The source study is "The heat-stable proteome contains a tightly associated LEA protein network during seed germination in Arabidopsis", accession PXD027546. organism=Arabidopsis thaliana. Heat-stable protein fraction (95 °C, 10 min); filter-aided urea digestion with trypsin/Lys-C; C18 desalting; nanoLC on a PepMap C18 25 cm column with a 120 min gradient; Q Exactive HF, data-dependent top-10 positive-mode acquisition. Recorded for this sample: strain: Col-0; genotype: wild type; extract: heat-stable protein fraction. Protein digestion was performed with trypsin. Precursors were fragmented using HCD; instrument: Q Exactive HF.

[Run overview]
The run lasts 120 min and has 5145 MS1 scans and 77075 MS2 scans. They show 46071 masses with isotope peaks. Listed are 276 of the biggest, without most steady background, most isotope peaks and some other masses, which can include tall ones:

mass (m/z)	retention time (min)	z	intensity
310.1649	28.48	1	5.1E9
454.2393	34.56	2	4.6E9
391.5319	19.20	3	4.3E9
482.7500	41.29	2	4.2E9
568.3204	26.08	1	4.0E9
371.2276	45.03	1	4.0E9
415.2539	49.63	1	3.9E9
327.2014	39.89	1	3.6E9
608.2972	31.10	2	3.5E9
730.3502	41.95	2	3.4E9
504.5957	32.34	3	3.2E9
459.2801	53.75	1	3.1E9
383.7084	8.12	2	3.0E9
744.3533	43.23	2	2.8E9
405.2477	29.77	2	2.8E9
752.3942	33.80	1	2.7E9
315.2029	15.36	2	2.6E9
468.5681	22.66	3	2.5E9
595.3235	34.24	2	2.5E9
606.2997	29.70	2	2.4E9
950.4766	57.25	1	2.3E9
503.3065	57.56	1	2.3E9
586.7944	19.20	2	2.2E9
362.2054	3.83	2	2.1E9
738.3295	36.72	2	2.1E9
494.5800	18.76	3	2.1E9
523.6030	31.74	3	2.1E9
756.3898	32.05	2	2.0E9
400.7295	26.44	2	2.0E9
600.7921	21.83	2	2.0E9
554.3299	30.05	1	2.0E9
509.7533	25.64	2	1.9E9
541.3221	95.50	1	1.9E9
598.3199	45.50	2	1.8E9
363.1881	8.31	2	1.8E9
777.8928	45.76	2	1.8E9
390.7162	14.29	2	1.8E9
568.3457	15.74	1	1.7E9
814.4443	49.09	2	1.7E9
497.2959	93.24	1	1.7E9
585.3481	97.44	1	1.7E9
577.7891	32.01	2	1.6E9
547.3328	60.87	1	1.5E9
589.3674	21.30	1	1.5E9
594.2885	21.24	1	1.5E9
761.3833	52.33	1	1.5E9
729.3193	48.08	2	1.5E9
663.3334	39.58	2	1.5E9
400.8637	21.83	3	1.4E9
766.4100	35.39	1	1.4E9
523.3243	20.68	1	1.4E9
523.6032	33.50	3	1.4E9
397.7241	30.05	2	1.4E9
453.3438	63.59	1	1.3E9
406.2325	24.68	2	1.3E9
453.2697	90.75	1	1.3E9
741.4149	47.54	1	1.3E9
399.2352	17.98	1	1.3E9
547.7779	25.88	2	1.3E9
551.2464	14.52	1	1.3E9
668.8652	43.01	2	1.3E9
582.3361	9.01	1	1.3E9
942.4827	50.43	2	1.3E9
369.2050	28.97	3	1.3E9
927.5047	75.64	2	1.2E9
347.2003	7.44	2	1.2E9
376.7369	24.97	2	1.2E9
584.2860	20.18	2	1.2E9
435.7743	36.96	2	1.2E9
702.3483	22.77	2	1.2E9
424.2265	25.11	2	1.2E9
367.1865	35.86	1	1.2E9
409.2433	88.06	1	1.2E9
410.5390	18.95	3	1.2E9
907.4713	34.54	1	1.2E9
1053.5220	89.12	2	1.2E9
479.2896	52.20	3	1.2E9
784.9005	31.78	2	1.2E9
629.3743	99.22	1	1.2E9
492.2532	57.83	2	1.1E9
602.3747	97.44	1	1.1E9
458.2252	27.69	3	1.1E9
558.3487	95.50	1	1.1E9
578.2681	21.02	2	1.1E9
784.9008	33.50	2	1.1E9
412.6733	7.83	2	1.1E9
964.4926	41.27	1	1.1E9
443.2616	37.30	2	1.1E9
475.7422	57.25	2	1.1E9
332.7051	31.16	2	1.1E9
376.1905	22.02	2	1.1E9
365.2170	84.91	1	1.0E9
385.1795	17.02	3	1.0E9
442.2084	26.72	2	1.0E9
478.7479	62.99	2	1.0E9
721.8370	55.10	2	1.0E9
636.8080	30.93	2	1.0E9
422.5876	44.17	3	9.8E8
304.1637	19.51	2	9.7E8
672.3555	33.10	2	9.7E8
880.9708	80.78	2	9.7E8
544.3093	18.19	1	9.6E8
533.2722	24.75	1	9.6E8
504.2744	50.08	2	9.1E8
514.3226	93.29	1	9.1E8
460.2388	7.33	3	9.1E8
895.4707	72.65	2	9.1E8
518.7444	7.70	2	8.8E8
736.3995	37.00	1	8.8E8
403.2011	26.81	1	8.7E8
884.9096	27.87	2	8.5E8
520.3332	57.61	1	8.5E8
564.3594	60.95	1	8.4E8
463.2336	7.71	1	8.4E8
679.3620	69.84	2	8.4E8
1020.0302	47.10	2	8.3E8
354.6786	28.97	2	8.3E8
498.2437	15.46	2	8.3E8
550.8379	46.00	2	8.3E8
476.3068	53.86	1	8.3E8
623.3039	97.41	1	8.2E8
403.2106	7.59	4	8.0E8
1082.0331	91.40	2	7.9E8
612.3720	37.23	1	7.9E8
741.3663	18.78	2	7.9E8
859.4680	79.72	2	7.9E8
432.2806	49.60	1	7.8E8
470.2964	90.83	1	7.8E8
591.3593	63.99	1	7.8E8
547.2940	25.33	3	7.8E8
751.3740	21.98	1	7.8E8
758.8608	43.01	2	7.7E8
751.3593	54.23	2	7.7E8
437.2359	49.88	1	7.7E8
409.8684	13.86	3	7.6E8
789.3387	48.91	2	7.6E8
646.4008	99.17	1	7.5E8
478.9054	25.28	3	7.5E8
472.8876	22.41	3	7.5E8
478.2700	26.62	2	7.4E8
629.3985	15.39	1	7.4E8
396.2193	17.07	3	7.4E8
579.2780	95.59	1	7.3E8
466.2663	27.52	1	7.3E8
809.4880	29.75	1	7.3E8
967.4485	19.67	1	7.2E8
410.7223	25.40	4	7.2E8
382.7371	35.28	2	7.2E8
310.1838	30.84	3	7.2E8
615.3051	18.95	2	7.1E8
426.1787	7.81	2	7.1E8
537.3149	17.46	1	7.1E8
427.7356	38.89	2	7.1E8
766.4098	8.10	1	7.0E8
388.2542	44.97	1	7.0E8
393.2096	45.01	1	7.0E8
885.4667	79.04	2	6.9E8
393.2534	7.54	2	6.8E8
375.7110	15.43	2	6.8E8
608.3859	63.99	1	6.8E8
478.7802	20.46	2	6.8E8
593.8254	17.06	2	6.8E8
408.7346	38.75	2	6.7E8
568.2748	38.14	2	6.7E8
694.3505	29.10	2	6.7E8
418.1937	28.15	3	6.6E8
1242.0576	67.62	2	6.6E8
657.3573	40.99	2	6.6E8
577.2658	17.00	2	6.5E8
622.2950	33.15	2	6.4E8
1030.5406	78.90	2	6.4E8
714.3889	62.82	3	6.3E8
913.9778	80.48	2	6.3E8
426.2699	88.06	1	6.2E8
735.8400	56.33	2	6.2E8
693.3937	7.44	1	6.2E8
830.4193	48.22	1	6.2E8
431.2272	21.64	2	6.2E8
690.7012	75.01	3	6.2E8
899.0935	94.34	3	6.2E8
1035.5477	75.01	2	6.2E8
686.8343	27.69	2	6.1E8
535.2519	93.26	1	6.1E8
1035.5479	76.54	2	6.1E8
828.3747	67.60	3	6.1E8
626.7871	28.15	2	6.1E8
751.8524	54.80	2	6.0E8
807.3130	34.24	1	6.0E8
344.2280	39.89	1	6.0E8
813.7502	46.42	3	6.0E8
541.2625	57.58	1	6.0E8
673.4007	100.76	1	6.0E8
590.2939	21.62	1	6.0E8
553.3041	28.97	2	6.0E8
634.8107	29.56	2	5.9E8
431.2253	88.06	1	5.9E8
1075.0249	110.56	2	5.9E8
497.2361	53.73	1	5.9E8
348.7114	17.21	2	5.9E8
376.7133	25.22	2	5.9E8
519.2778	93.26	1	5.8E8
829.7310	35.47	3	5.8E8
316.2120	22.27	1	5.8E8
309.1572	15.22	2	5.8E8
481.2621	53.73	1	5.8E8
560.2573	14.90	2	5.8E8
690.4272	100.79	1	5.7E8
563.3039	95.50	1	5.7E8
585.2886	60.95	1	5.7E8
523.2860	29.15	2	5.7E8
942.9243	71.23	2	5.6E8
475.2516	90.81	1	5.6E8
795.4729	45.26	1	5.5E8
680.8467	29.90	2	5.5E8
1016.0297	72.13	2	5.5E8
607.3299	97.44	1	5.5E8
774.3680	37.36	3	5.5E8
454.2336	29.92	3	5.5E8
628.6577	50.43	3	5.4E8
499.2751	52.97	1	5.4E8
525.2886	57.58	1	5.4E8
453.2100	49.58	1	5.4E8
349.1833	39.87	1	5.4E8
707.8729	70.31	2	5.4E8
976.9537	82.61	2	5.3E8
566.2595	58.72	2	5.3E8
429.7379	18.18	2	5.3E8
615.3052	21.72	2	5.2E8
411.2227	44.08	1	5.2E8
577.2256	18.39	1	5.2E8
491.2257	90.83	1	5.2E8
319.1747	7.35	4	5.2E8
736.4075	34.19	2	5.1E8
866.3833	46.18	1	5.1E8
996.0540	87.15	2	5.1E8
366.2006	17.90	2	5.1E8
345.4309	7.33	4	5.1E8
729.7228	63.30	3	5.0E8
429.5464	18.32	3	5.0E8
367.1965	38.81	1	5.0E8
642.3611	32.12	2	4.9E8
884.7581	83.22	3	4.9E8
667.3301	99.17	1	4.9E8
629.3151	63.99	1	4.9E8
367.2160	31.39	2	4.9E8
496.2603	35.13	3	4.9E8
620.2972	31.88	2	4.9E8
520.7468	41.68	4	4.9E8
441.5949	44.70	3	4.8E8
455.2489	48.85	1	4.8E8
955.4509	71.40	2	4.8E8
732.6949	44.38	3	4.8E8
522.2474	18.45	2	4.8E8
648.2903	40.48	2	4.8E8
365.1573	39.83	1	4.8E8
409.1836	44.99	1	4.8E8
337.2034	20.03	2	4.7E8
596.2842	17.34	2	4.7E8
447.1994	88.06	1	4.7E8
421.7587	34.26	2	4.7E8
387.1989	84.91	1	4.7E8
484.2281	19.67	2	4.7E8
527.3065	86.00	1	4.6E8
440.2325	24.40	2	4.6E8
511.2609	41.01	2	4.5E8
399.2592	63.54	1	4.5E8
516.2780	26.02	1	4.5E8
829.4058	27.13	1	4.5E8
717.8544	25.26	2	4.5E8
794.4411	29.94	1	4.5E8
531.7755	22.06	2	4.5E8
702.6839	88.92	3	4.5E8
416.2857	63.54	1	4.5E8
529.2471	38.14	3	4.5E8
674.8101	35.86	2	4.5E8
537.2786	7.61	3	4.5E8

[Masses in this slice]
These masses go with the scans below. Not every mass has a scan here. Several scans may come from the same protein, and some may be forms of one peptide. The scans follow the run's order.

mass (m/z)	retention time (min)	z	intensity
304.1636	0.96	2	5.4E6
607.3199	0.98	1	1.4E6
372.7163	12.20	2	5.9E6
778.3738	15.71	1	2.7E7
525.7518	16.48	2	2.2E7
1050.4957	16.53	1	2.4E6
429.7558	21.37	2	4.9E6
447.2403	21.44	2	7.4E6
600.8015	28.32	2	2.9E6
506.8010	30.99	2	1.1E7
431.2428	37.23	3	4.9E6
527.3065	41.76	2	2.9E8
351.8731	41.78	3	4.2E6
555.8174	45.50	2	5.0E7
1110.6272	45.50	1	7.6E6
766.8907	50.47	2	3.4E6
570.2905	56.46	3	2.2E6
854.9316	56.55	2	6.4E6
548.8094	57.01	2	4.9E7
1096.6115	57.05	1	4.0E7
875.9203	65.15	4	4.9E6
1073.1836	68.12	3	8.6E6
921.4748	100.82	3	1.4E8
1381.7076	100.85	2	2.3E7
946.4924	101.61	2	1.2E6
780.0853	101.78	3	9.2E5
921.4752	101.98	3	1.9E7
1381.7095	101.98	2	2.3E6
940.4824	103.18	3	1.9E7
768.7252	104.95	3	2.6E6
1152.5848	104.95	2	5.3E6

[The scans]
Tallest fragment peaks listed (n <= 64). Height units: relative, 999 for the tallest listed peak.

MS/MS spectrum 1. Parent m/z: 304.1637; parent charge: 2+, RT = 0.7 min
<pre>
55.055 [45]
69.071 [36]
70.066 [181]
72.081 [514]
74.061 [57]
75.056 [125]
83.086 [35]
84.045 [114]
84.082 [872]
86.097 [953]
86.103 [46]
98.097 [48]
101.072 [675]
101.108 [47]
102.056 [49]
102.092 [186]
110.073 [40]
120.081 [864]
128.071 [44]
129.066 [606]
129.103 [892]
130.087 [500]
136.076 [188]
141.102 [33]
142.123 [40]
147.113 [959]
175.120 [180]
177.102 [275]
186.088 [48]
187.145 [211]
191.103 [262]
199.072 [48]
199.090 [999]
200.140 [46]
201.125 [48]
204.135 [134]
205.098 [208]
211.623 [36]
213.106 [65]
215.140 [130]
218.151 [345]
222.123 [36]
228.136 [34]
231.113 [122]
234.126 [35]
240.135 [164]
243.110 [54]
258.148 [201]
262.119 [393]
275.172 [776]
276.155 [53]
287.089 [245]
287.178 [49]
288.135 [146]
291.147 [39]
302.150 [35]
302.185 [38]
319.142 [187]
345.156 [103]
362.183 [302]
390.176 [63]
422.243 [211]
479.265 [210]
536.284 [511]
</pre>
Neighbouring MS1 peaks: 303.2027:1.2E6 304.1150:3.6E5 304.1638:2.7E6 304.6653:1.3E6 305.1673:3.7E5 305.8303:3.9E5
Fragment assignments: y1 +K 147.11, y2 +A 218.15, y3 +G 275.17, y4 +F 422.24, y4^2 211.62, y5 +G 479.27, y5^2 240.14, y6 +G 536.28, b2 +AG 129.07, b3 +G 186.09, b5 +FG 390.18, y1-H2O 129.10, y1-NH3 130.09, y2-H2O 200.14, y2-NH3 201.13, y3-NH3 258.15, a2 101.07, a5 362.18, internal GF-CO 177.10, internal GF 205.10, internal GGF 262.12, internal GGFG 319.14, imm(K-NH3) 84.08, imm(K) 101.11, imm(F) 120.08
Peptide: AGGFGAK, probability 0.99
From: Uncharacterized protein (At5g04000, F4KI39)

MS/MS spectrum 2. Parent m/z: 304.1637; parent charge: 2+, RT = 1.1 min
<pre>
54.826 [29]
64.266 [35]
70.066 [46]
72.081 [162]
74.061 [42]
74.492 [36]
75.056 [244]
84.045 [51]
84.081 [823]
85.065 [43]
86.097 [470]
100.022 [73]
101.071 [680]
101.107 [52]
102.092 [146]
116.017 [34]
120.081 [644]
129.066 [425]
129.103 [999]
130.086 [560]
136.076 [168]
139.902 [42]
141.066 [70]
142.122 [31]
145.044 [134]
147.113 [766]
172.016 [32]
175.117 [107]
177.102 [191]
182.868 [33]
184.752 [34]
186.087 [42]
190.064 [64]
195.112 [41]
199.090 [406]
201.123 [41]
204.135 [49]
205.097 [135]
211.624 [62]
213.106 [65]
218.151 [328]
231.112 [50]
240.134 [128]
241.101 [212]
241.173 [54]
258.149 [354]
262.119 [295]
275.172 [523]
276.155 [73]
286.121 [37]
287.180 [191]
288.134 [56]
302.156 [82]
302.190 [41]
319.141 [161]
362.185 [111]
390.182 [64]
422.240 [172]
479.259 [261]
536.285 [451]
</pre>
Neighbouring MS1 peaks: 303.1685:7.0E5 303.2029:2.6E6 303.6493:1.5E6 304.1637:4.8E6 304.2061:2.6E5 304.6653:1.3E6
The same precursor as scan 1 and at about the same time. Shared peaks include scan 1's y1, y2, y3, y4, y4^2, y5, y5^2 and y6.
Fragment assignments: y1 +K 147.11, y2 +A 218.15, y3 +G 275.17, y4 +F 422.24, y4^2 211.62, y5 +G 479.26, y5^2 240.13, y6 +G 536.29, b2 +AG 129.07, b3 +G 186.09, b5 +FG 390.18, y1-H2O 129.10, y1-NH3 130.09, y2-NH3 201.12, y3-NH3 258.15, a2 101.07, a5 362.19, internal GF-CO 177.10, internal GF 205.10, internal GGF 262.12, internal GGFG 319.14, imm(K-NH3) 84.08, imm(K) 101.11, imm(F) 120.08
Peptide: AGGFGAK, probability 0.99
From: Uncharacterized protein (At5g04000, F4KI39)

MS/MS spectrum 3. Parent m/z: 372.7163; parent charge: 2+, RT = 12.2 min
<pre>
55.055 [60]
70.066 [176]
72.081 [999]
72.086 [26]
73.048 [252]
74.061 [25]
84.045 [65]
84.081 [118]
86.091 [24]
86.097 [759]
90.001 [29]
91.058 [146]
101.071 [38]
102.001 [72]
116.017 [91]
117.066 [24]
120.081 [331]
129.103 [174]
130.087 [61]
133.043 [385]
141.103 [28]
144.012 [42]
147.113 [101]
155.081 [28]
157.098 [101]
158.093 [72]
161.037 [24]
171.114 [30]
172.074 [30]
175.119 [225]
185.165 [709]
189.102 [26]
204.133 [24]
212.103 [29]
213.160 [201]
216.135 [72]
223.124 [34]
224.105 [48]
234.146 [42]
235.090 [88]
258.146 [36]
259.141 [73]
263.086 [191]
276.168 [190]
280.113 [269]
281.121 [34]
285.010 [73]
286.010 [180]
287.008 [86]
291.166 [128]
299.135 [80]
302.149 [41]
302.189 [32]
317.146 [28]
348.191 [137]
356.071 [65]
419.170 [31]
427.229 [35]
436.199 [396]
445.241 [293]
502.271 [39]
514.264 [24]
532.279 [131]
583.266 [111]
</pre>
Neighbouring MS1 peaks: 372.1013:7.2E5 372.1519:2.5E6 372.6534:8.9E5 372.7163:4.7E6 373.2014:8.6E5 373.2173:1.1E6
Fragment assignments: y1 +K 147.11, y2 +S 234.15, y3 +G 291.17, y4 +G 348.19, y5 +P 445.24, y5^2 223.12, y6 +S 532.28, b2 +VL 213.16, y1-H2O 129.10, y1-NH3 130.09, y2-H2O 216.14, y5-H2O 427.23, y6-H2O 514.26, a2 185.17, internal PG 155.08, internal PGG 212.10, internal SPGG 299.14, imm(P) 70.07, imm(V) 72.08, imm(K-NH3) 84.08, imm(L/I) 86.10
Peptide: VLSPGGSK, probability 0.95
From: Uncharacterized protein (At5g04000, F4KI39)

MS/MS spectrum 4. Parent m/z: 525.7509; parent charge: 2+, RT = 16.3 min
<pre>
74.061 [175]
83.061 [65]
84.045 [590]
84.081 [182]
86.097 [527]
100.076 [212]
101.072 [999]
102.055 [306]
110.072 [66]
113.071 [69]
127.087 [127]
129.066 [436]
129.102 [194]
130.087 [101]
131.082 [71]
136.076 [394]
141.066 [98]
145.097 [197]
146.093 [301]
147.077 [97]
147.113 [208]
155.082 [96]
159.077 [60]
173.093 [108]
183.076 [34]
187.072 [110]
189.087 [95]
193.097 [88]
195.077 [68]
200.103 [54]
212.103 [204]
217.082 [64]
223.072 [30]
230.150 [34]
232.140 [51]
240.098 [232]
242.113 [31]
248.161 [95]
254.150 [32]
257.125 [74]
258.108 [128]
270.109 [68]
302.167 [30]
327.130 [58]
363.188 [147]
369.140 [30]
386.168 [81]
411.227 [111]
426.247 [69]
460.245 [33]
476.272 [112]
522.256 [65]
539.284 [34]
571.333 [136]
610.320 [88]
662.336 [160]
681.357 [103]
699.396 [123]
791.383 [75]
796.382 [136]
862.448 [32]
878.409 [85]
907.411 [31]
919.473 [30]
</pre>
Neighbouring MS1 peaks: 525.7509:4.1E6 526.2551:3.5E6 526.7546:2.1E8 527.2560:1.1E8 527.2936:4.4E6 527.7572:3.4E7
Fragment assignments: y1 +K 147.11, y3 +SE 363.19, y4 +I 476.27, y6 +GE 662.34, y7 +E 791.38, y8 +S 878.41, b2 +AT 173.09, y1-H2O 129.10, y1-NH3 130.09, b2-H2O 155.08, b3-H2O 242.11, a2 145.10, imm(T) 74.06, imm(E-H2O) 84.05, imm(K-NH3) 84.08, imm(L/I) 86.10, imm(E) 102.06
Peptide: ATSEGEISEK, probability 0.95
From: Calvin cycle protein CP12-1, chloroplastic (CP12-1, O22914)

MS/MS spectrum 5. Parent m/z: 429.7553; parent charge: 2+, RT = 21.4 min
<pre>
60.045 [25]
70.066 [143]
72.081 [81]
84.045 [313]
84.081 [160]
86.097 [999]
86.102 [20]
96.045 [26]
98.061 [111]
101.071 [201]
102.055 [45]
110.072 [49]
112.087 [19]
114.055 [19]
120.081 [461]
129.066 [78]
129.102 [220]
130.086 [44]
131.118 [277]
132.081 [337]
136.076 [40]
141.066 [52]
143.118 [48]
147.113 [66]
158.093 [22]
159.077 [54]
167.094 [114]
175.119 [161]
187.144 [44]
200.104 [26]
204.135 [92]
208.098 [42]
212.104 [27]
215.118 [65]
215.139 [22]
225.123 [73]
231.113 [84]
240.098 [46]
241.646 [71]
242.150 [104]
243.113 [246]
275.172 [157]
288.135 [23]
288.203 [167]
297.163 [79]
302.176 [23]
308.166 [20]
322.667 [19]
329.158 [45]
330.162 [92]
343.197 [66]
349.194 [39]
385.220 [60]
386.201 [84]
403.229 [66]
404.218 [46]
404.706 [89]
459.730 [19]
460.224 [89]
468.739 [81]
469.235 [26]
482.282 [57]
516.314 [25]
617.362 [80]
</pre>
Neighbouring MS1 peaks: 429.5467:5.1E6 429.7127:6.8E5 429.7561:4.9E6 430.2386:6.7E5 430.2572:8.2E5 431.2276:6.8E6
Fragment assignments: y1 +K 147.11, y2 +G 204.14, y3 +A 275.17, y4 +Q 403.23, y5 +I 516.31, y6 +T 617.36, b2 +LQ 242.15, b3 +T 343.20, y1-H2O 129.10, y1-NH3 130.09, y4-H2O 385.22, y4-NH3 386.20, b2-NH3 225.12, imm(Q-NH3) 84.05, imm(K-NH3) 84.08, imm(L/I) 86.10, imm(Q) 101.07
Peptide: LQTIQAGK, probability 0.99
From: Prefoldin subunit 6 (PFD6, Q2HIK4)

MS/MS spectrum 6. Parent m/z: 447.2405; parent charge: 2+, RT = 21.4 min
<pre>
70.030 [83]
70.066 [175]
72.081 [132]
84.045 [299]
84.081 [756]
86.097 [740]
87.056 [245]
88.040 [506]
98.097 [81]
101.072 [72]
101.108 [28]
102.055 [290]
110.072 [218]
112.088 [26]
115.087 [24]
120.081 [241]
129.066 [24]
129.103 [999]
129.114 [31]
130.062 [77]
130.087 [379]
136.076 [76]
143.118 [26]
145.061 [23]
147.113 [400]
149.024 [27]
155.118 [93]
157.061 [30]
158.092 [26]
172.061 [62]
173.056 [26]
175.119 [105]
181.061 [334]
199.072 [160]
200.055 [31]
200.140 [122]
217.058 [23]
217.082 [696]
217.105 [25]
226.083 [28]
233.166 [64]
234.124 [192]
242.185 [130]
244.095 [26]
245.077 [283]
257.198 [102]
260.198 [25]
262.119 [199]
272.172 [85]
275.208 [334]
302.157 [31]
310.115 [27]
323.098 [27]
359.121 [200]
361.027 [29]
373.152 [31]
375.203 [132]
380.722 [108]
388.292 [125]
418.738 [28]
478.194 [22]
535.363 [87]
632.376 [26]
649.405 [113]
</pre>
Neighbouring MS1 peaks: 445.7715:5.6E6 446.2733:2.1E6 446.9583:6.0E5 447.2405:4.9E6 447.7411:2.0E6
Fragment assignments: y1 +K 147.11, y2 +K 275.21, y3 +I 388.29, y4 +F 535.36, y5 +N 649.41, b2 +DE 245.08, b3 +N 359.12, y1-H2O 129.10, y1-NH3 130.09, y2-H2O 257.20, y5-NH3 632.38, y6-H2O^2 380.72, a1 88.04, a2 217.08, internal EN-H2O 226.08, internal NF-CO 234.12, internal IK 242.19, internal EN 244.10, internal NF 262.12, internal NFI 375.20, imm(E-H2O) 84.05, imm(K-NH3) 84.08, imm(L/I) 86.10, imm(N) 87.06, imm(K) 101.11, imm(E) 102.06, imm(F) 120.08
Peptide: DENFIKK, probability 0.98
From: Peptidyl-prolyl cis-trans isomerase CYP18-4 (CYP18-4, Q42406) (or a close relative)

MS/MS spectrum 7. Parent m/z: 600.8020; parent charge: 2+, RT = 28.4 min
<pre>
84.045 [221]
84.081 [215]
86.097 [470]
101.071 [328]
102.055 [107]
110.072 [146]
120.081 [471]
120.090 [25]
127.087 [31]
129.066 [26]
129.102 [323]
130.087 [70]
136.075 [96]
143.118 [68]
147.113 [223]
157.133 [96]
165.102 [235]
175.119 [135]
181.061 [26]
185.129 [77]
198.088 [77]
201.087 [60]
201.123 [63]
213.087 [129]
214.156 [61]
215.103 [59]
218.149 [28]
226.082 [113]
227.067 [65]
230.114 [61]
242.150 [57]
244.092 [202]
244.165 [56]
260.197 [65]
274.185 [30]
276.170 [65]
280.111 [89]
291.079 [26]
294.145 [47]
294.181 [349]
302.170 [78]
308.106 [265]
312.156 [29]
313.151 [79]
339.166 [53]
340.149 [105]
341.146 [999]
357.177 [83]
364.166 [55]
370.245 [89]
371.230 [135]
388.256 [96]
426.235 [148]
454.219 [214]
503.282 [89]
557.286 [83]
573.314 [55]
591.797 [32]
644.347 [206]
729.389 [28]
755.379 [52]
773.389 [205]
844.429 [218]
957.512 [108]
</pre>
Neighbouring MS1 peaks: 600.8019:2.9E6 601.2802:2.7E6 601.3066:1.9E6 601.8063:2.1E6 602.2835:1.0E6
Fragment assignments: y1 +R 175.12, y2 +V 274.19, y5 +NAN 573.31, y6 +A 644.35, y7 +E 773.39, y8 +A 844.43, y9 +L 957.51, b2 +QD 244.09, b3 +L 357.18, y7-H2O 755.38, b2-H2O 226.08, b2-NH3 227.07, b3-H2O 339.17, b3-NH3 340.15, a1 101.07, prec-H2O^2 591.80, imm(E-H2O) 84.05, imm(L/I) 86.10, imm(E) 102.06
Peptide: QDLAEANANVR, probability 0.99
From: Prefoldin subunit 6 (PFD6, Q2HIK4)

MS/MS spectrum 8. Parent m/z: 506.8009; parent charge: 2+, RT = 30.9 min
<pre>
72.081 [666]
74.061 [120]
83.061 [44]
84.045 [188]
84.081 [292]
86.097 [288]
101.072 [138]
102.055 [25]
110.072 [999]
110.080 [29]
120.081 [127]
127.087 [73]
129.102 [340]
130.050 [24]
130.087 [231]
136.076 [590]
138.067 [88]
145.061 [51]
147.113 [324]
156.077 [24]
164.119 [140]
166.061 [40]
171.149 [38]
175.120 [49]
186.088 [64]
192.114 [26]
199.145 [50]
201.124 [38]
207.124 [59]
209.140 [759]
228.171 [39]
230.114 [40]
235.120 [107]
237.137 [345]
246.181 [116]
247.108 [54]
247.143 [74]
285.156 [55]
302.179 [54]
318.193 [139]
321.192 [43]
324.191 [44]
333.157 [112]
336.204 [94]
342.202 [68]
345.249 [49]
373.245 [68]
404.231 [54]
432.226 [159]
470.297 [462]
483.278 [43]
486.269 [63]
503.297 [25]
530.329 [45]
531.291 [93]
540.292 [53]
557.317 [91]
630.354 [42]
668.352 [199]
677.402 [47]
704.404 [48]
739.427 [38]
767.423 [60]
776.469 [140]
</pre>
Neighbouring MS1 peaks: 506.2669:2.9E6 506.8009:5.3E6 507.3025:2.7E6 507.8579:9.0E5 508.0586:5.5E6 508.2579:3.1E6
Fragment assignments: y1 +K 147.11, y2 +V 246.18, y3 +V 345.25, y5 +GQ 530.33, y6 +F 677.40, y7 +V 776.47, b2 +HV 237.14, b3 +V 336.20, b4 +F 483.28, b5 +G 540.29, b6 +Q 668.35, b7 +V 767.42, y1-H2O 129.10, y1-NH3 130.09, y2-H2O 228.17, b3-H2O 318.19, a2 209.14, a7 739.43, internal VV-CO 171.15, internal GQ 186.09, internal VV 199.15, internal VF 247.14, internal GQV 285.16, internal FGQ 333.16, internal VFGQ 432.23, imm(V) 72.08, imm(Q-NH3) 84.05, imm(K-NH3) 84.08, imm(Q) 101.07, imm(H) 110.07, imm(F) 120.08
Peptide: HVVFGQVVK, probability 0.99
From: Peptidyl-prolyl cis-trans isomerase CYP18-4 (CYP18-4, Q42406)

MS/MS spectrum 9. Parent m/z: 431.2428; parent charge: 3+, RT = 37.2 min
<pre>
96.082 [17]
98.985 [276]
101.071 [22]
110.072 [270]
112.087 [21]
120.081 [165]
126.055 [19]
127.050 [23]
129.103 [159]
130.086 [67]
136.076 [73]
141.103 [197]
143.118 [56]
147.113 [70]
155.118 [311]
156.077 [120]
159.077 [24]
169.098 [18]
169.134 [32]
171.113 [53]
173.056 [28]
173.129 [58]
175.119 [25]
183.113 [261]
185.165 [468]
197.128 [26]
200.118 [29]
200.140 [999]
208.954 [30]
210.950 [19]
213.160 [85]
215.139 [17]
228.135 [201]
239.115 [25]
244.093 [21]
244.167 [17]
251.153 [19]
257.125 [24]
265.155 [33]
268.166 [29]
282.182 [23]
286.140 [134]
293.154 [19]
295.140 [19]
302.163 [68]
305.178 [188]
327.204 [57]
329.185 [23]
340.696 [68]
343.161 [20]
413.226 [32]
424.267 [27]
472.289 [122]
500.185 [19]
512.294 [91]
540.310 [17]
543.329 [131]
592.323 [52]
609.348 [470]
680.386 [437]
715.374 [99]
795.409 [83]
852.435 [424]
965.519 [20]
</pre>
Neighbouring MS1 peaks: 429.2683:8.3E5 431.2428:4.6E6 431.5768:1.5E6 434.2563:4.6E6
Fragment assignments: y1 +H 156.08, y2 +T 257.13, y3 +R 413.23, y4 +V 512.29, y5 +P 609.35, y5^2 305.18, y6 +A 680.39, y6^2 340.70, y7 +D 795.41, y8 +G 852.44, y9 +I 965.52, b2 +NI 228.14, b3 +V 327.20, y2-H2O 239.12, y5-NH3 592.32, a2 200.14, internal AP-CO 141.10, internal IG-CO 143.12, internal AP 169.10, internal PV-CO 169.13, internal IG 171.11, internal GD 173.06, internal IV-CO 185.17, internal PV 197.13, internal IV 213.16, internal GDA 244.09, internal APV 268.17, internal IGD 286.14, internal APVR 424.27, imm(H) 110.07, imm(R-NH3) 112.09
Peptide: NIVIGDAPVRTH, probability 0.99
From: hypothetical protein (AT9943_LOCUS9247, A0A7G2EGW6)

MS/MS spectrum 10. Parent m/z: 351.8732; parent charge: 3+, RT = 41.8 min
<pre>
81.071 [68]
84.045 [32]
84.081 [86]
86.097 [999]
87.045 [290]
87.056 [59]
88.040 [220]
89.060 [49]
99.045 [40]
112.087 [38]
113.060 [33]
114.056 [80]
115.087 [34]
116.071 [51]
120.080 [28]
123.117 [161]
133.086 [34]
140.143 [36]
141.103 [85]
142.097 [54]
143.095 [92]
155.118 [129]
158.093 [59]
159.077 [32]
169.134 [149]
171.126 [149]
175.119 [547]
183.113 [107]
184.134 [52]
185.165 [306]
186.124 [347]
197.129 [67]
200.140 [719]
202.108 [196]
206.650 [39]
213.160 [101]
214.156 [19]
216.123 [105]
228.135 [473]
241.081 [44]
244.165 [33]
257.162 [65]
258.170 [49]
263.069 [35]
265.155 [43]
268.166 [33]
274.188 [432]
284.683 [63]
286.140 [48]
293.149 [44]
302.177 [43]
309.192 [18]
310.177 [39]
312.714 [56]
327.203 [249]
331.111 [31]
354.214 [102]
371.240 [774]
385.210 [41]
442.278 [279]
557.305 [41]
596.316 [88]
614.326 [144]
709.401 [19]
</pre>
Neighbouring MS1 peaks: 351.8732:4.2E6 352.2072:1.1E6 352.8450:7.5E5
Against scan 9, the neutral mass is about 238.11 Da lighter. The peaks in common include that scan's b2 and b3. Moved by the same mass, divided by the ion's charge: that scan's y3 to 175.12 (y1 here), y4 to 274.19 (y2 here), y5 to 371.24 (y3 here), y5^2 to 186.12 (y3^2 here), y6 to 442.28 (y4 here).
Fragment assignments: y1 +R 175.12, y2 +V 274.19, y3 +P 371.24, y3^2 186.12, y4 +A 442.28, y5 +D 557.31, y6 +G 614.33, b2 +NI 228.14, b3 +V 327.20, y1-NH3 158.09, y2-NH3 257.16, y3-NH3 354.21, y6-H2O 596.32, y7-H2O 709.40, b3-H2O 309.19, b3-NH3 310.18, a1 87.06, a2 200.14, internal PV-CO 169.13, internal IV-CO 185.17, internal PV 197.13, internal IV 213.16, internal APV 268.17, internal IGD 286.14, internal VIGD 385.21, imm(L/I) 86.10, imm(D) 88.04, imm(R-NH3) 112.09
Peptide: NIVIGDAPVR, probability 0.99
From: hypothetical protein (AT9943_LOCUS9247, A0A7G2EGW6)

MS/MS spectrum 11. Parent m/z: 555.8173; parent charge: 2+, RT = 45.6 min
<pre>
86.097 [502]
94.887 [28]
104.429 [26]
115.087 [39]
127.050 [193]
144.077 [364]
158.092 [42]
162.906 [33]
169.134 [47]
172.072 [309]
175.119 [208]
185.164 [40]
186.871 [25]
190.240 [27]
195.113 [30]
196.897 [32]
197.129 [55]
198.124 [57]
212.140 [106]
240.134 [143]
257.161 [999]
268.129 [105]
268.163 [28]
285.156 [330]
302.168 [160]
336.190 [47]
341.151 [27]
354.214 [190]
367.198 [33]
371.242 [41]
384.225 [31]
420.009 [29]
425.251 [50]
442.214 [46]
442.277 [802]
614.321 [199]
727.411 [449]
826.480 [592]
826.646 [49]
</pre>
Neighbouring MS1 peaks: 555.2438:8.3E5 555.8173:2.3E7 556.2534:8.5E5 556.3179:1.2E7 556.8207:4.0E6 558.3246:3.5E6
Against scan 10, this peptide measures about 57.02 Da heavier. Recurring here: scan 10's y1, y3, y4 and y6. Shifted by that mass: that scan's b2 to 285.16, b3 to 384.23.
Fragment assignments: y1 +R 175.12, y3 +PV 371.24, y4 +A 442.28, y6 +GD 614.32, y7 +I 727.41, y8 +V 826.48, b1 +[+57.0215]-N 172.07, b2 +I 285.16, b3 +V 384.23, y1-NH3 158.09, y3-NH3 354.21, y4-NH3 425.25, b2-NH3 268.13, b3-NH3 367.20, a1 144.08, a2 257.16, internal PV-CO 169.13, internal PV 197.13, imm(L/I) 86.10
Peptide: [+57.0215]-NIVIGDAPVR, probability 0.85
From: hypothetical protein (AT9943_LOCUS9247, A0A7G2EGW6)

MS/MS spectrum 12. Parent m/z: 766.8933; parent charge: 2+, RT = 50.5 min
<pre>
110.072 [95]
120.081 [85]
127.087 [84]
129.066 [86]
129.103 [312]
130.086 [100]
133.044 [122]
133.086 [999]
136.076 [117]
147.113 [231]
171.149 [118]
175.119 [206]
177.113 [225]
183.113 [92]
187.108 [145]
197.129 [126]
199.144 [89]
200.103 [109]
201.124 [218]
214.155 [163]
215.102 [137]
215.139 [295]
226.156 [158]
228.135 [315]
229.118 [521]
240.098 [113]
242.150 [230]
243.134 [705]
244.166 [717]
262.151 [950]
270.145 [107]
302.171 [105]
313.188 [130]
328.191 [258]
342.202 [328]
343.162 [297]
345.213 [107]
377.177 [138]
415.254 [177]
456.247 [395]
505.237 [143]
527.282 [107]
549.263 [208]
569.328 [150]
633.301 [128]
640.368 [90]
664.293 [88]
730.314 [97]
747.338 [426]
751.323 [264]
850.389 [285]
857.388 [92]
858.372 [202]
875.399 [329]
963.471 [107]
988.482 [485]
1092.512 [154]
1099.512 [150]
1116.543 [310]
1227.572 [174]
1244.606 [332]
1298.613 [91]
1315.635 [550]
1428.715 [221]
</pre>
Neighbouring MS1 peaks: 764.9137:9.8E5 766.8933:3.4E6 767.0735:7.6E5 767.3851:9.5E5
Fragment assignments: y1 +K 147.11, y6 549.26, y7 +D 664.29, y8 +S 751.32, y9 +V 850.39, y10 +I 963.47, y11 +E 1092.51, b2 +IE 243.13, b3 +V 342.20, y1-H2O 129.10, y1-NH3 130.09, a2 215.14
Peptide: IEVVEIVSDGSSGNK, probability 0.99
From: Phosphopantetheine adenylyltransferase (COAD, Q9ZPV8)

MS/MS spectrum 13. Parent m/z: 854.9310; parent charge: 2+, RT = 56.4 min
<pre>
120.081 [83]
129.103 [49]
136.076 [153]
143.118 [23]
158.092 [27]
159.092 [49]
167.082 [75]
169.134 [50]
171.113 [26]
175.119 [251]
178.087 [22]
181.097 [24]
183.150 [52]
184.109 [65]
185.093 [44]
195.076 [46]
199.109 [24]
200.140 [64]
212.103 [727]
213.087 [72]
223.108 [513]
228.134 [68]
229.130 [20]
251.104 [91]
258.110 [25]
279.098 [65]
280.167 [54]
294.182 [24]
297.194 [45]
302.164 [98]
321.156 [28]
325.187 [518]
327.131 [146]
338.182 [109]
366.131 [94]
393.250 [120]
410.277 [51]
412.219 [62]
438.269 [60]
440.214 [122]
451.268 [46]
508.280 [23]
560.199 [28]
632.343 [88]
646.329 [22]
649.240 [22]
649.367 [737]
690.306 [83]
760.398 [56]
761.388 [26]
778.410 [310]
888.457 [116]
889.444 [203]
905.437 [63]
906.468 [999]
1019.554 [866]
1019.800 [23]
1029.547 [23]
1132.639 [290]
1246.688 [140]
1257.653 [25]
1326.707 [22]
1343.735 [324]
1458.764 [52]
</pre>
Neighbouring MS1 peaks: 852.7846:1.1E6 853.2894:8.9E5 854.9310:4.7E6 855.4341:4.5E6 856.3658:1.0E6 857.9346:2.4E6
Fragment assignments: y1 +R 175.12, y2 +Y 338.18, y3 +I 451.27, y5 +PT 649.37, y6 +E 778.41, y7 +Q 906.47, y8 +I 1019.55, y9 +L 1132.64, y10 +N 1246.69, y11 +P 1343.74, y12 +D 1458.76, b2 +SY 251.10, b3 +D 366.13, b6 +PNL 690.31, y1-NH3 158.09, y2-NH3 321.16, y5-NH3 632.34, y6-H2O 760.40, y6-NH3 761.39, y7-H2O 888.46, y7-NH3 889.44, y11-NH3 1326.71, b5-NH3 560.20, a2 223.11, internal PT-CO 171.11, internal PT-H2O 181.10, internal PN-CO 184.11, internal DP-CO 185.09, internal PT 199.11, internal NL-CO 200.14, internal PN 212.10, internal DP 213.09, internal NL 228.13, internal QE 258.11, internal YD 279.10, internal PNL 325.19, internal DPN 327.13, internal PNLI 438.27, internal DPNL 440.21, imm(Y) 136.08
Peptide: SYDPNLIQEPTIYR, probability 0.99
From: Cyanate hydratase (CYN, O22683)

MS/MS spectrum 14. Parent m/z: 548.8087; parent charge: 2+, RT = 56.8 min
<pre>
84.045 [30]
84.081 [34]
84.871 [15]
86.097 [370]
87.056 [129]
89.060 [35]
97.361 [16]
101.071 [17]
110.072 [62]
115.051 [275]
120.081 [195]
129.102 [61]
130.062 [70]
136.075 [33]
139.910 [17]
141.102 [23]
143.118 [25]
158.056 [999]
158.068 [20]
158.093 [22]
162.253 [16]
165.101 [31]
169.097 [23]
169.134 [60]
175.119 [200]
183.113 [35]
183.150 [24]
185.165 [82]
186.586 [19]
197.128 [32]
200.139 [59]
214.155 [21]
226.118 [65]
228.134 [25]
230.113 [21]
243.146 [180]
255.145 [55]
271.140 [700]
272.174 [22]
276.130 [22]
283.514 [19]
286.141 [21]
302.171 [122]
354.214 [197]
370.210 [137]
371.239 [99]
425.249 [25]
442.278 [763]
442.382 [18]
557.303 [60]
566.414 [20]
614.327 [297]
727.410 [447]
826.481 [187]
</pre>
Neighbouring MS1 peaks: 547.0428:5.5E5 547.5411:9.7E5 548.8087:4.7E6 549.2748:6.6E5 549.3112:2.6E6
Compared with scan 10, the neutral mass is about 43.01 Da heavier. Recurring here: scan 10's y1, y3, y4, y5 and y6. Shifted by that mass: scan 10's b2 to 271.14, b3 to 370.21.
Fragment assignments: y1 +R 175.12, y3 +PV 371.24, y4 +A 442.28, y5 +D 557.30, y6 +G 614.33, y7 +I 727.41, y8 +V 826.48, b1 +[+43.0058]-N 158.06, b2 +I 271.14, b3 +V 370.21, y1-NH3 158.09, y3-NH3 354.21, y4-NH3 425.25, a1 130.06, a2 243.15, internal AP-CO 141.10, internal AP 169.10, internal PV-CO 169.13, internal PV 197.13, internal IGD 286.14, imm(L/I) 86.10, imm(N) 87.06
Peptide: [+43.0058]-NIVIGDAPVR, probability 0.90
From: hypothetical protein (AT9943_LOCUS9247, A0A7G2EGW6)

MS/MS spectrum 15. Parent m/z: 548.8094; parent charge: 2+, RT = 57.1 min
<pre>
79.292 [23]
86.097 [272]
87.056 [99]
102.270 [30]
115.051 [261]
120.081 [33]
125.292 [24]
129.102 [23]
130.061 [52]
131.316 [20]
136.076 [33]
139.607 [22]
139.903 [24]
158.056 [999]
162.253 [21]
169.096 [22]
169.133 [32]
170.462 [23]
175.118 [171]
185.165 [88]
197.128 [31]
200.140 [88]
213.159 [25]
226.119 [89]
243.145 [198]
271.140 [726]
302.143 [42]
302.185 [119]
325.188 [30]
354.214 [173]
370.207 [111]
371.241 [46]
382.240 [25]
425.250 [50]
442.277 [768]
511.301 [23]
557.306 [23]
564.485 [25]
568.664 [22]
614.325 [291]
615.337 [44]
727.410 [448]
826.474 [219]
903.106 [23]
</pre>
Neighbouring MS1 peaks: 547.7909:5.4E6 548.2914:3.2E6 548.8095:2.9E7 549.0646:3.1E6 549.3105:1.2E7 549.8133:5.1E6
The same precursor as scan 14 and at about the same time. Shared peaks include that scan's b3, y1, y3, y4, y5, y6, y7 and y8.
Fragment assignments: y1 +R 175.12, y3 +PV 371.24, y4 +A 442.28, y5 +D 557.31, y6 +G 614.33, y7 +I 727.41, y8 +V 826.47, b1 +[+43.0058]-N 158.06, b2 +I 271.14, b3 +V 370.21, y3-NH3 354.21, y4-NH3 425.25, a1 130.06, a2 243.15, internal AP 169.10, internal PV-CO 169.13, internal IV-CO 185.17, internal PV 197.13, internal IV 213.16, imm(L/I) 86.10, imm(N) 87.06
Peptide: [+43.0058]-NIVIGDAPVR, probability 0.90
From: hypothetical protein (AT9943_LOCUS9247, A0A7G2EGW6)

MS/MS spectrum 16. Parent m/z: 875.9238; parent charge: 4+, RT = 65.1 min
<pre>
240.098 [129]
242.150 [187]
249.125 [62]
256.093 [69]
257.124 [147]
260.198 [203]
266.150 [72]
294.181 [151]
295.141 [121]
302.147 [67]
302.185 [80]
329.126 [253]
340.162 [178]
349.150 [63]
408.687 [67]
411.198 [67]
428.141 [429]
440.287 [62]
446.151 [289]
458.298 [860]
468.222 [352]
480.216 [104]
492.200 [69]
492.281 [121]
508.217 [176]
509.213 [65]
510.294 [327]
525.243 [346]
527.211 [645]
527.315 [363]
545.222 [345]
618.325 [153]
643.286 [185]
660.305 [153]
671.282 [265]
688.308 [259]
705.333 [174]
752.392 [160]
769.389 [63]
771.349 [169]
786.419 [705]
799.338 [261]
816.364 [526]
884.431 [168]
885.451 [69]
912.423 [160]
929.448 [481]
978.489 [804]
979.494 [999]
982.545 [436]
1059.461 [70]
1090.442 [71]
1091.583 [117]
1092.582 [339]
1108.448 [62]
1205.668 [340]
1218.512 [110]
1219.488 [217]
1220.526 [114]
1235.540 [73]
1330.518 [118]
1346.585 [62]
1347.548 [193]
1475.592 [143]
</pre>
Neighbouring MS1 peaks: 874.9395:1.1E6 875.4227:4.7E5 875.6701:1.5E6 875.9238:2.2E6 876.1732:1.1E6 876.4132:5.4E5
Fragment assignments: none
Peptide: none found

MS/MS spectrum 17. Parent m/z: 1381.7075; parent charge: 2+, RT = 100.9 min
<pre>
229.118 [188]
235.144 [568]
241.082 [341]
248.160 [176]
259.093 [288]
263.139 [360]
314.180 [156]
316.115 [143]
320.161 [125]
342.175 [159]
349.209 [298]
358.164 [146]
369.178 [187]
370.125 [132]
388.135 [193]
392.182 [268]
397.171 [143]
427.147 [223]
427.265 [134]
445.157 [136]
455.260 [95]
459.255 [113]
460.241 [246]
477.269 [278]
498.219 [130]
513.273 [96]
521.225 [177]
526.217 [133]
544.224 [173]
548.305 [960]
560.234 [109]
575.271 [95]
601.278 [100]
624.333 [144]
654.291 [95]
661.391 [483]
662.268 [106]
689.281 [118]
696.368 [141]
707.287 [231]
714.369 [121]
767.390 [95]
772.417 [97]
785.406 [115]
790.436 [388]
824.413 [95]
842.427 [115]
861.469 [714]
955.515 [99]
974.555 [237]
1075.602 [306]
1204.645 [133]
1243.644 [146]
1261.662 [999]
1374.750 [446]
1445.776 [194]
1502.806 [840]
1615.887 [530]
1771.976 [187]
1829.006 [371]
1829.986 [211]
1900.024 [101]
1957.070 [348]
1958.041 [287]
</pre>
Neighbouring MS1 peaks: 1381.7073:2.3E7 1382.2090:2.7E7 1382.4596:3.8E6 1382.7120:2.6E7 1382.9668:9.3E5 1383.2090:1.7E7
Fragment assignments: y2 +TK 248.16, y3 +T 349.21, y4 +Q 477.27, y5 +A 548.31, y6 +I 661.39, y7 +E 790.44, y8 +A 861.47, y9 +I 974.56, y10 +T 1075.60, y11 +E 1204.65, y12 +G 1261.66, y13 +I 1374.75, y14 +A 1445.78, y15 +G 1502.81, y16 +L 1615.89, y18 +GV 1771.98, y19 +G 1829.01, y20 +A 1900.02, y21 +G 1957.07, b2 +YV 263.14, b3 +E 392.18, b4 +E 521.23, b6 +EG 707.29, y4-H2O 459.26, y4-NH3 460.24, y7-H2O 772.42, y12-H2O 1243.64, b6-H2O 689.28, a2 235.14, internal VE 229.12, internal EE-H2O 241.08, internal EE 259.09, internal EEG 316.12, internal VEE 358.16, internal EEE-H2O 370.13, internal EEE 388.14, internal EEEG 445.16
Peptide: YVEEEGVGAGGVLGAIGETIAEIAQTTK, probability 0.99
From: hypothetical protein (AT9943_LOCUS9247, A0A7G2EGW6)

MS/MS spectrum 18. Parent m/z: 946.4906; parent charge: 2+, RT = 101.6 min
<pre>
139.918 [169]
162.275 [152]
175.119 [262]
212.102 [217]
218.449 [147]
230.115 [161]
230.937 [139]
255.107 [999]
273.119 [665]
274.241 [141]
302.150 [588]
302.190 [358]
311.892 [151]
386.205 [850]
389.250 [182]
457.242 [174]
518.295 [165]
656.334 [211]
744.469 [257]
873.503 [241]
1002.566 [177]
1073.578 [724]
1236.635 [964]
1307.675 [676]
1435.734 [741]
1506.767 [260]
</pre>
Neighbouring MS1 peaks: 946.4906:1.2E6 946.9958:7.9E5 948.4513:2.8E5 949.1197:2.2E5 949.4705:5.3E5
Fragment assignments: y1 +R 175.12, y3 +TL 389.25, y4 +E 518.30, y6 +LI 744.47, y7 +E 873.50, y8 +E 1002.57, y9 +A 1073.58, y10 +Y 1236.64, y11 +A 1307.68, y12 +Q 1435.73, y13 +A 1506.77, b2 +[+43.0058]-TQ 273.12, b3 +L 386.21, b4 +A 457.24, b6 +QA 656.33, b2-H2O 255.11
Peptide: [+43.0058]-TQLAQAYAEELIETLR, probability 0.90
From: Mitochondrial import inner membrane translocase subunit TIM13 (TIM13, Q9XH48)

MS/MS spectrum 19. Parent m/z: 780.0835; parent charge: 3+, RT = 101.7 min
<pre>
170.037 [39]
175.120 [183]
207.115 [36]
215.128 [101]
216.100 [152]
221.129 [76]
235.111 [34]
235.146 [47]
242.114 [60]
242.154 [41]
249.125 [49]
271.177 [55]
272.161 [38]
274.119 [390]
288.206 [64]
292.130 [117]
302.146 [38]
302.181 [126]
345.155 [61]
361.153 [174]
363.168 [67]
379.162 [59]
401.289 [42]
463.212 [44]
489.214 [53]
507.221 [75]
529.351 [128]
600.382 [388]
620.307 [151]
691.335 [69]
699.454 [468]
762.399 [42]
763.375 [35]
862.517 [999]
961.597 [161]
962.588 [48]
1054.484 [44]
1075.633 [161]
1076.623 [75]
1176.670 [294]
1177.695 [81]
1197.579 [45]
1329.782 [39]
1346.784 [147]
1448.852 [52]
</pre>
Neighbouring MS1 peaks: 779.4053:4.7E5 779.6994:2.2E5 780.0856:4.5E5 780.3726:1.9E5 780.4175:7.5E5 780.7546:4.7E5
Fragment assignments: y1 +R 175.12, y2 +L 288.21, y3 +L 401.29, y4 +Q 529.35, y5 +A 600.38, y6 +V 699.45, y7 +Y 862.52, y8 +V 961.60, y9 +N 1075.63, y10 +T 1176.67, y12 +GL 1346.78, b2 +[+43.0058]-TF 292.13, b3 +S 379.16, b4 +Q 507.22, b5 +L 620.31, b6 +A 691.34, y2-NH3 271.18, b2-H2O 274.12, b3-H2O 361.15, b4-H2O 489.21, internal SQ 216.10, internal TGL 272.16, internal FSQ-H2O 345.16, internal FSQ 363.17
Peptide: [+43.0058]-TFSQLAAETGLTNVYVAQLLR, probability 0.90
From: Cyanate hydratase (CYN, O22683)

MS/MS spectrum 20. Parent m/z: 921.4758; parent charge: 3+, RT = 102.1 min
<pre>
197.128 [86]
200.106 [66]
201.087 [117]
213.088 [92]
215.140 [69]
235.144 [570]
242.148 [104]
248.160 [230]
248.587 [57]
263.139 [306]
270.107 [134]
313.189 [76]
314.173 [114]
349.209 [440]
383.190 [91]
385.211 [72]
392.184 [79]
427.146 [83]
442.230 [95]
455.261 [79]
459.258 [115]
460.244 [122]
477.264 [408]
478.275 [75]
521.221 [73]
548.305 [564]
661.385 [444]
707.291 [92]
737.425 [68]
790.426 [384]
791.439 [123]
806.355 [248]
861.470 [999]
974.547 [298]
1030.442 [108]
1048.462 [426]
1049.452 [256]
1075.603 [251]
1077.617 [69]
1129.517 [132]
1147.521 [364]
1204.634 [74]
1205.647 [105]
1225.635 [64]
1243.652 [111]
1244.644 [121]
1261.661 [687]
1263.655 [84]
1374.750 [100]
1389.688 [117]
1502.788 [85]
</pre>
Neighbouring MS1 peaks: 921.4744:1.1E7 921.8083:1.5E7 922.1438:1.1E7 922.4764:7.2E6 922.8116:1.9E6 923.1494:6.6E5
Same neutral mass as scan 17, at another charge. The peaks in common include that scan's y7, y8, y9, y10, y11, y12, y13 and y15.
Fragment assignments: y2 +TK 248.16, y3 +T 349.21, y4 +Q 477.26, y5 +A 548.31, y6 +I 661.39, y7 +E 790.43, y8 +A 861.47, y9 +I 974.55, y10 +T 1075.60, y11 +E 1204.63, y12 +G 1261.66, y13 +I 1374.75, y15 +GA 1502.79, b2 +YV 263.14, b3 +E 392.18, b4 +E 521.22, b6 +EG 707.29, b7 +V 806.36, b11 1048.46, b12 +V 1147.52, y4-H2O 459.26, y4-NH3 460.24, y12-H2O 1243.65, y12-NH3 1244.64, b11-H2O 1030.44, b12-H2O 1129.52, a2 235.14, internal TI-H2O 197.13, internal AE 201.09, internal TI 215.14, internal LGA 242.15, internal IAQ 313.19, internal IAE 314.17, internal AEIA 385.21, internal EIAQ 442.23, y11 isotope 1205.65
Peptide: YVEEEGVGAGGVLGAIGETIAEIAQTTK, probability 0.99
From: hypothetical protein (AT9943_LOCUS9247, A0A7G2EGW6)

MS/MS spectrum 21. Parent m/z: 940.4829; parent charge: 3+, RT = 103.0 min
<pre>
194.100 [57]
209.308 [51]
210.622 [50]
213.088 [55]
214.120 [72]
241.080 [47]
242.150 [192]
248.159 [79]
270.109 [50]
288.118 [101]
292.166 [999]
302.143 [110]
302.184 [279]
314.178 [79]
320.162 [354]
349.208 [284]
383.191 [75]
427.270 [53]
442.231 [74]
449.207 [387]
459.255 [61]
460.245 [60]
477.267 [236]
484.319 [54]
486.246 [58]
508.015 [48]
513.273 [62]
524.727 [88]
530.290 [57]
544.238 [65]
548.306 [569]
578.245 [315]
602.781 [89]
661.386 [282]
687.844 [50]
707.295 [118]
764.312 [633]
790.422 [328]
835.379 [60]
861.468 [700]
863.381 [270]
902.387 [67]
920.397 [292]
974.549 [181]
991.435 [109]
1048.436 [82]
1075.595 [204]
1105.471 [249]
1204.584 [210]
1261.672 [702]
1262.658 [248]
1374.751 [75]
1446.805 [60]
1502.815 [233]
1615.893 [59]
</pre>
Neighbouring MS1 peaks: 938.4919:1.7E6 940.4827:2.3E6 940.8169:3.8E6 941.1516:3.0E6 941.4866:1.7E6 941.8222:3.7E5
Relative to scan 20, this peptide measures about 57.02 Da heavier. Shared peaks include scan 20's y6, y7, y8, y9, y10, y12, y13 and y15. Shifted by that mass: that scan's b2 to 320.16, b3 to 449.21, b4 to 578.25, b6 to 764.31, b7 to 863.38.
Fragment assignments: y2 +TK 248.16, y3 +T 349.21, y4 +Q 477.27, y5 +A 548.31, y6 +I 661.39, y7 +E 790.42, y8 +A 861.47, y9 +I 974.55, y10 +T 1075.60, y12 +GE 1261.67, y13 +I 1374.75, y15 +GA 1502.82, y16 +L 1615.89, b2 +[+57.0215]-YV 320.16, b3 +E 449.21, b4 +E 578.25, b5 +E 707.30, b6 +G 764.31, b7 +V 863.38, b8 +G 920.40, b9 +A 991.44, b11 +GG 1105.47, y4-H2O 459.26, y4-NH3 460.25, y5-H2O 530.29, b8-H2O 902.39, a2 292.17, a7 835.38, internal GVG 214.12, internal LGA 242.15, internal GET-H2O 270.11, internal GET 288.12, internal EIAQ 442.23
Peptide: [+57.0215]-YVEEEGVGAGGVLGAIGETIAEIAQTTK, probability 0.75
From: hypothetical protein (AT9943_LOCUS9247, A0A7G2EGW6), if the peptide is right

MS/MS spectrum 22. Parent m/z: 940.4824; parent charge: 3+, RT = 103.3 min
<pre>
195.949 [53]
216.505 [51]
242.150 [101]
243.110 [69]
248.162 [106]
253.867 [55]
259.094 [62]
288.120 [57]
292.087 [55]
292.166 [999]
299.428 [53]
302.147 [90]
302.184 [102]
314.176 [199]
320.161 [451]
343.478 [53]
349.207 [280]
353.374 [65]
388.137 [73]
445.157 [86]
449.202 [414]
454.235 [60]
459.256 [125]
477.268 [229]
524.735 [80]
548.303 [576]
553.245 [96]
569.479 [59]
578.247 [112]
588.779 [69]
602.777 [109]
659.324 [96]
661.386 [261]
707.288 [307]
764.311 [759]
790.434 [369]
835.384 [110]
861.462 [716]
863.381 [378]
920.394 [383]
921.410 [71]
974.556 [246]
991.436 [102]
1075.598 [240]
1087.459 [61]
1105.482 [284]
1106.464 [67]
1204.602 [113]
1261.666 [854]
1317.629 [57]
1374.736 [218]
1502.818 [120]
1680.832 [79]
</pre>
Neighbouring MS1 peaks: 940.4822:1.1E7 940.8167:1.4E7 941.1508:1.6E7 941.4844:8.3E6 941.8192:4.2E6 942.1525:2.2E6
Relative to scan 20, this peptide measures about 57.02 Da heavier. The peaks in common include scan 20's y6, y7, y8, y9, y10, y12, y13 and y15. Shifted by that mass: scan 20's b2 to 320.16, b3 to 449.20, b4 to 578.25, b6 to 764.31, b7 to 863.38.
Fragment assignments: y2 +TK 248.16, y3 +T 349.21, y4 +Q 477.27, y5 +A 548.30, y6 +I 661.39, y7 +E 790.43, y8 +A 861.46, y9 +I 974.56, y10 +T 1075.60, y12 +GE 1261.67, y13 +I 1374.74, y15 +GA 1502.82, b2 +[+57.0215]-YV 320.16, b3 +E 449.20, b4 +E 578.25, b5 +E 707.29, b6 +G 764.31, b7 +V 863.38, b8 +G 920.39, b9 +A 991.44, b11 +GG 1105.48, b13 +VL 1317.63, y4-H2O 459.26, b2-H2O 302.15, b11-H2O 1087.46, a2 292.17, a7 835.38, internal LGA 242.15, internal GAGG 243.11, internal EE 259.09, internal GET 288.12, internal EEE 388.14, internal EEEG 445.16
Peptide: [+57.0215]-YVEEEGVGAGGVLGAIGETIAEIAQTTK, probability 0.75
From: hypothetical protein (AT9943_LOCUS9247, A0A7G2EGW6), if the peptide is right

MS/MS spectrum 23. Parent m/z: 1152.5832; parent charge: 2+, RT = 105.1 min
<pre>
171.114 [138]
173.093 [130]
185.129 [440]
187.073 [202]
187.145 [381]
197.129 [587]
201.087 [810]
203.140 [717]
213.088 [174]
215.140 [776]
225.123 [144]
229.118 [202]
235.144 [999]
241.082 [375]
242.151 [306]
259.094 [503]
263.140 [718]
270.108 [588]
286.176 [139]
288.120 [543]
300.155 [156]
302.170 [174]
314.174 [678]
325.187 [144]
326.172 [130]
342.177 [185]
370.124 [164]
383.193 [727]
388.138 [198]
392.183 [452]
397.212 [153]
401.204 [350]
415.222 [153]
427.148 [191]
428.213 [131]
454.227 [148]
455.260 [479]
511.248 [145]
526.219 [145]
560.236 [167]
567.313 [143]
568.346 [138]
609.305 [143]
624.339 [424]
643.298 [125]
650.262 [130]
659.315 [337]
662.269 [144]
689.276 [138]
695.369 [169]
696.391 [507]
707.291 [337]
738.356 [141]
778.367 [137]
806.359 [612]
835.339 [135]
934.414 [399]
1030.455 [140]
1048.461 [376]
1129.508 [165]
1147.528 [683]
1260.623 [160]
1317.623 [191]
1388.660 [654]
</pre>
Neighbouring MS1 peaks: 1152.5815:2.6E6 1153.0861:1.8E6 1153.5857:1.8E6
Relative to scan 17, this peptide measures about 458.25 Da lighter. The peaks in common include scan 17's b2, b3 and b6. Shifted by that mass: scan 17's y6 to 203.14 (y2 here).
Fragment assignments: y2 +IA 203.14, b2 +YV 263.14, b3 +E 392.18, b5 +EE 650.26, b6 +G 707.29, b7 +V 806.36, b9 +GA 934.41, b11 +GG 1048.46, b12 +V 1147.53, b13 +L 1260.62, b14 +G 1317.62, b15 +A 1388.66, y2-H2O 185.13, y3-H2O 314.17, b6-H2O 689.28, b11-H2O 1030.46, b12-H2O 1129.51, a2 235.14, a7 778.37, internal LGA 242.15, internal GET-H2O 270.11, internal TIA 286.18, internal GET 288.12, internal IGE 300.16, internal EEE-H2O 370.12, internal EEE 388.14, internal IGET 401.20, internal ETIA 415.22
Peptide: YVEEEGVGAGGVLGAIGETIAEIA, probability 0.99
From: hypothetical protein (AT9943_LOCUS9247, A0A7G2EGW6)

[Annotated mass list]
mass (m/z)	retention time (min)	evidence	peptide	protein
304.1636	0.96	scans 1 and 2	AGGFGAK	Uncharacterized protein (F4KI39)
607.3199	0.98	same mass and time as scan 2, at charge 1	AGGFGAK	Uncharacterized protein (F4KI39)
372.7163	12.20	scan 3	VLSPGGSK	Uncharacterized protein (F4KI39)
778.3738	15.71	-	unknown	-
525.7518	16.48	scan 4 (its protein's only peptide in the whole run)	ATSEGEISEK	CP12-1 (rests on one peptide)
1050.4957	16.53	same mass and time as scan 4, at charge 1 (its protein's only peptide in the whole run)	ATSEGEISEK	CP12-1 (rests on one peptide)
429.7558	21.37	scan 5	LQTIQAGK	PFD6
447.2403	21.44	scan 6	DENFIKK	CYP18-4 (or a close relative)
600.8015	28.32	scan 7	QDLAEANANVR	PFD6
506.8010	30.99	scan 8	HVVFGQVVK	CYP18-4
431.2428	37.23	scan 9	NIVIGDAPVRTH	hypothetical protein (A0A7G2EGW6)
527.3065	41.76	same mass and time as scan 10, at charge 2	NIVIGDAPVR	hypothetical protein (A0A7G2EGW6)
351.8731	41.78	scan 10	NIVIGDAPVR	hypothetical protein (A0A7G2EGW6)
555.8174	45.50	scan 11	[+57.0215]-NIVIGDAPVR	hypothetical protein (A0A7G2EGW6)
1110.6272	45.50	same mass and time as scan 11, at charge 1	[+57.0215]-NIVIGDAPVR	hypothetical protein (A0A7G2EGW6)
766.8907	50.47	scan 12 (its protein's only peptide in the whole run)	IEVVEIVSDGSSGNK	COAD (rests on one peptide)
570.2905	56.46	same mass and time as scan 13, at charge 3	SYDPNLIQEPTIYR	CYN
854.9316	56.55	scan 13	SYDPNLIQEPTIYR	CYN
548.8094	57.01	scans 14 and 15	[+43.0058]-NIVIGDAPVR	hypothetical protein (A0A7G2EGW6)
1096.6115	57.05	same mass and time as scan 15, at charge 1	[+43.0058]-NIVIGDAPVR	hypothetical protein (A0A7G2EGW6)
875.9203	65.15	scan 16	unknown	-
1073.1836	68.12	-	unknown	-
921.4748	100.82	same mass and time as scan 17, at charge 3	YVEEEGVGAGGVLGAIGETIAEIAQTTK	hypothetical protein (A0A7G2EGW6)
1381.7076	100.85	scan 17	YVEEEGVGAGGVLGAIGETIAEIAQTTK	hypothetical protein (A0A7G2EGW6)
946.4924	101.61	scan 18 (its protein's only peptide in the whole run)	[+43.0058]-TQLAQAYAEELIETLR	TIM13 (rests on one peptide)
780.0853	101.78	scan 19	[+43.0058]-TFSQLAAETGLTNVYVAQLLR	CYN
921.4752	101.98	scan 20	YVEEEGVGAGGVLGAIGETIAEIAQTTK	hypothetical protein (A0A7G2EGW6)
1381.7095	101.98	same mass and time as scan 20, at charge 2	YVEEEGVGAGGVLGAIGETIAEIAQTTK	hypothetical protein (A0A7G2EGW6)
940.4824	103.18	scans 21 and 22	[+57.0215]-YVEEEGVGAGGVLGAIGETIAEIAQTTK (uncertain)	hypothetical protein (A0A7G2EGW6), if the peptide is right
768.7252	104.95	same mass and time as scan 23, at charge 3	YVEEEGVGAGGVLGAIGETIAEIA	hypothetical protein (A0A7G2EGW6)
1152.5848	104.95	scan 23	YVEEEGVGAGGVLGAIGETIAEIA	hypothetical protein (A0A7G2EGW6)

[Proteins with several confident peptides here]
- Scans 1, 2 and 3: 2 peptides of Uncharacterized protein (At5g04000, F4KI39). These scans cover residues 21-28 and 69-75 of its 118 residues.
- Scans 5 and 7: 2 peptides of Prefoldin subunit 6 (PFD6, Q2HIK4). These scans cover residues 71-81 and 119-126 of its 129 residues.
- Scans 6 and 8: 2 peptides of Peptidyl-prolyl cis-trans isomerase CYP18-4 (CYP18-4, Q42406). These scans cover residues 92-98 and 133-141 of its 172 residues. 1 of the peptides could also come from a close relative.
- Scans 9, 10, 11, 14, 15, 17, 20 and 23: 4 peptides of hypothetical protein (AT9943_LOCUS9247, A0A7G2EGW6). These scans cover residues 901-940 of its 957 residues. Scans 21 and 22 may belong here too.
- Scans 13 and 19: 2 peptides of Cyanate hydratase (CYN, O22683). These scans cover residues 23-43 and 78-91 of its 168 residues.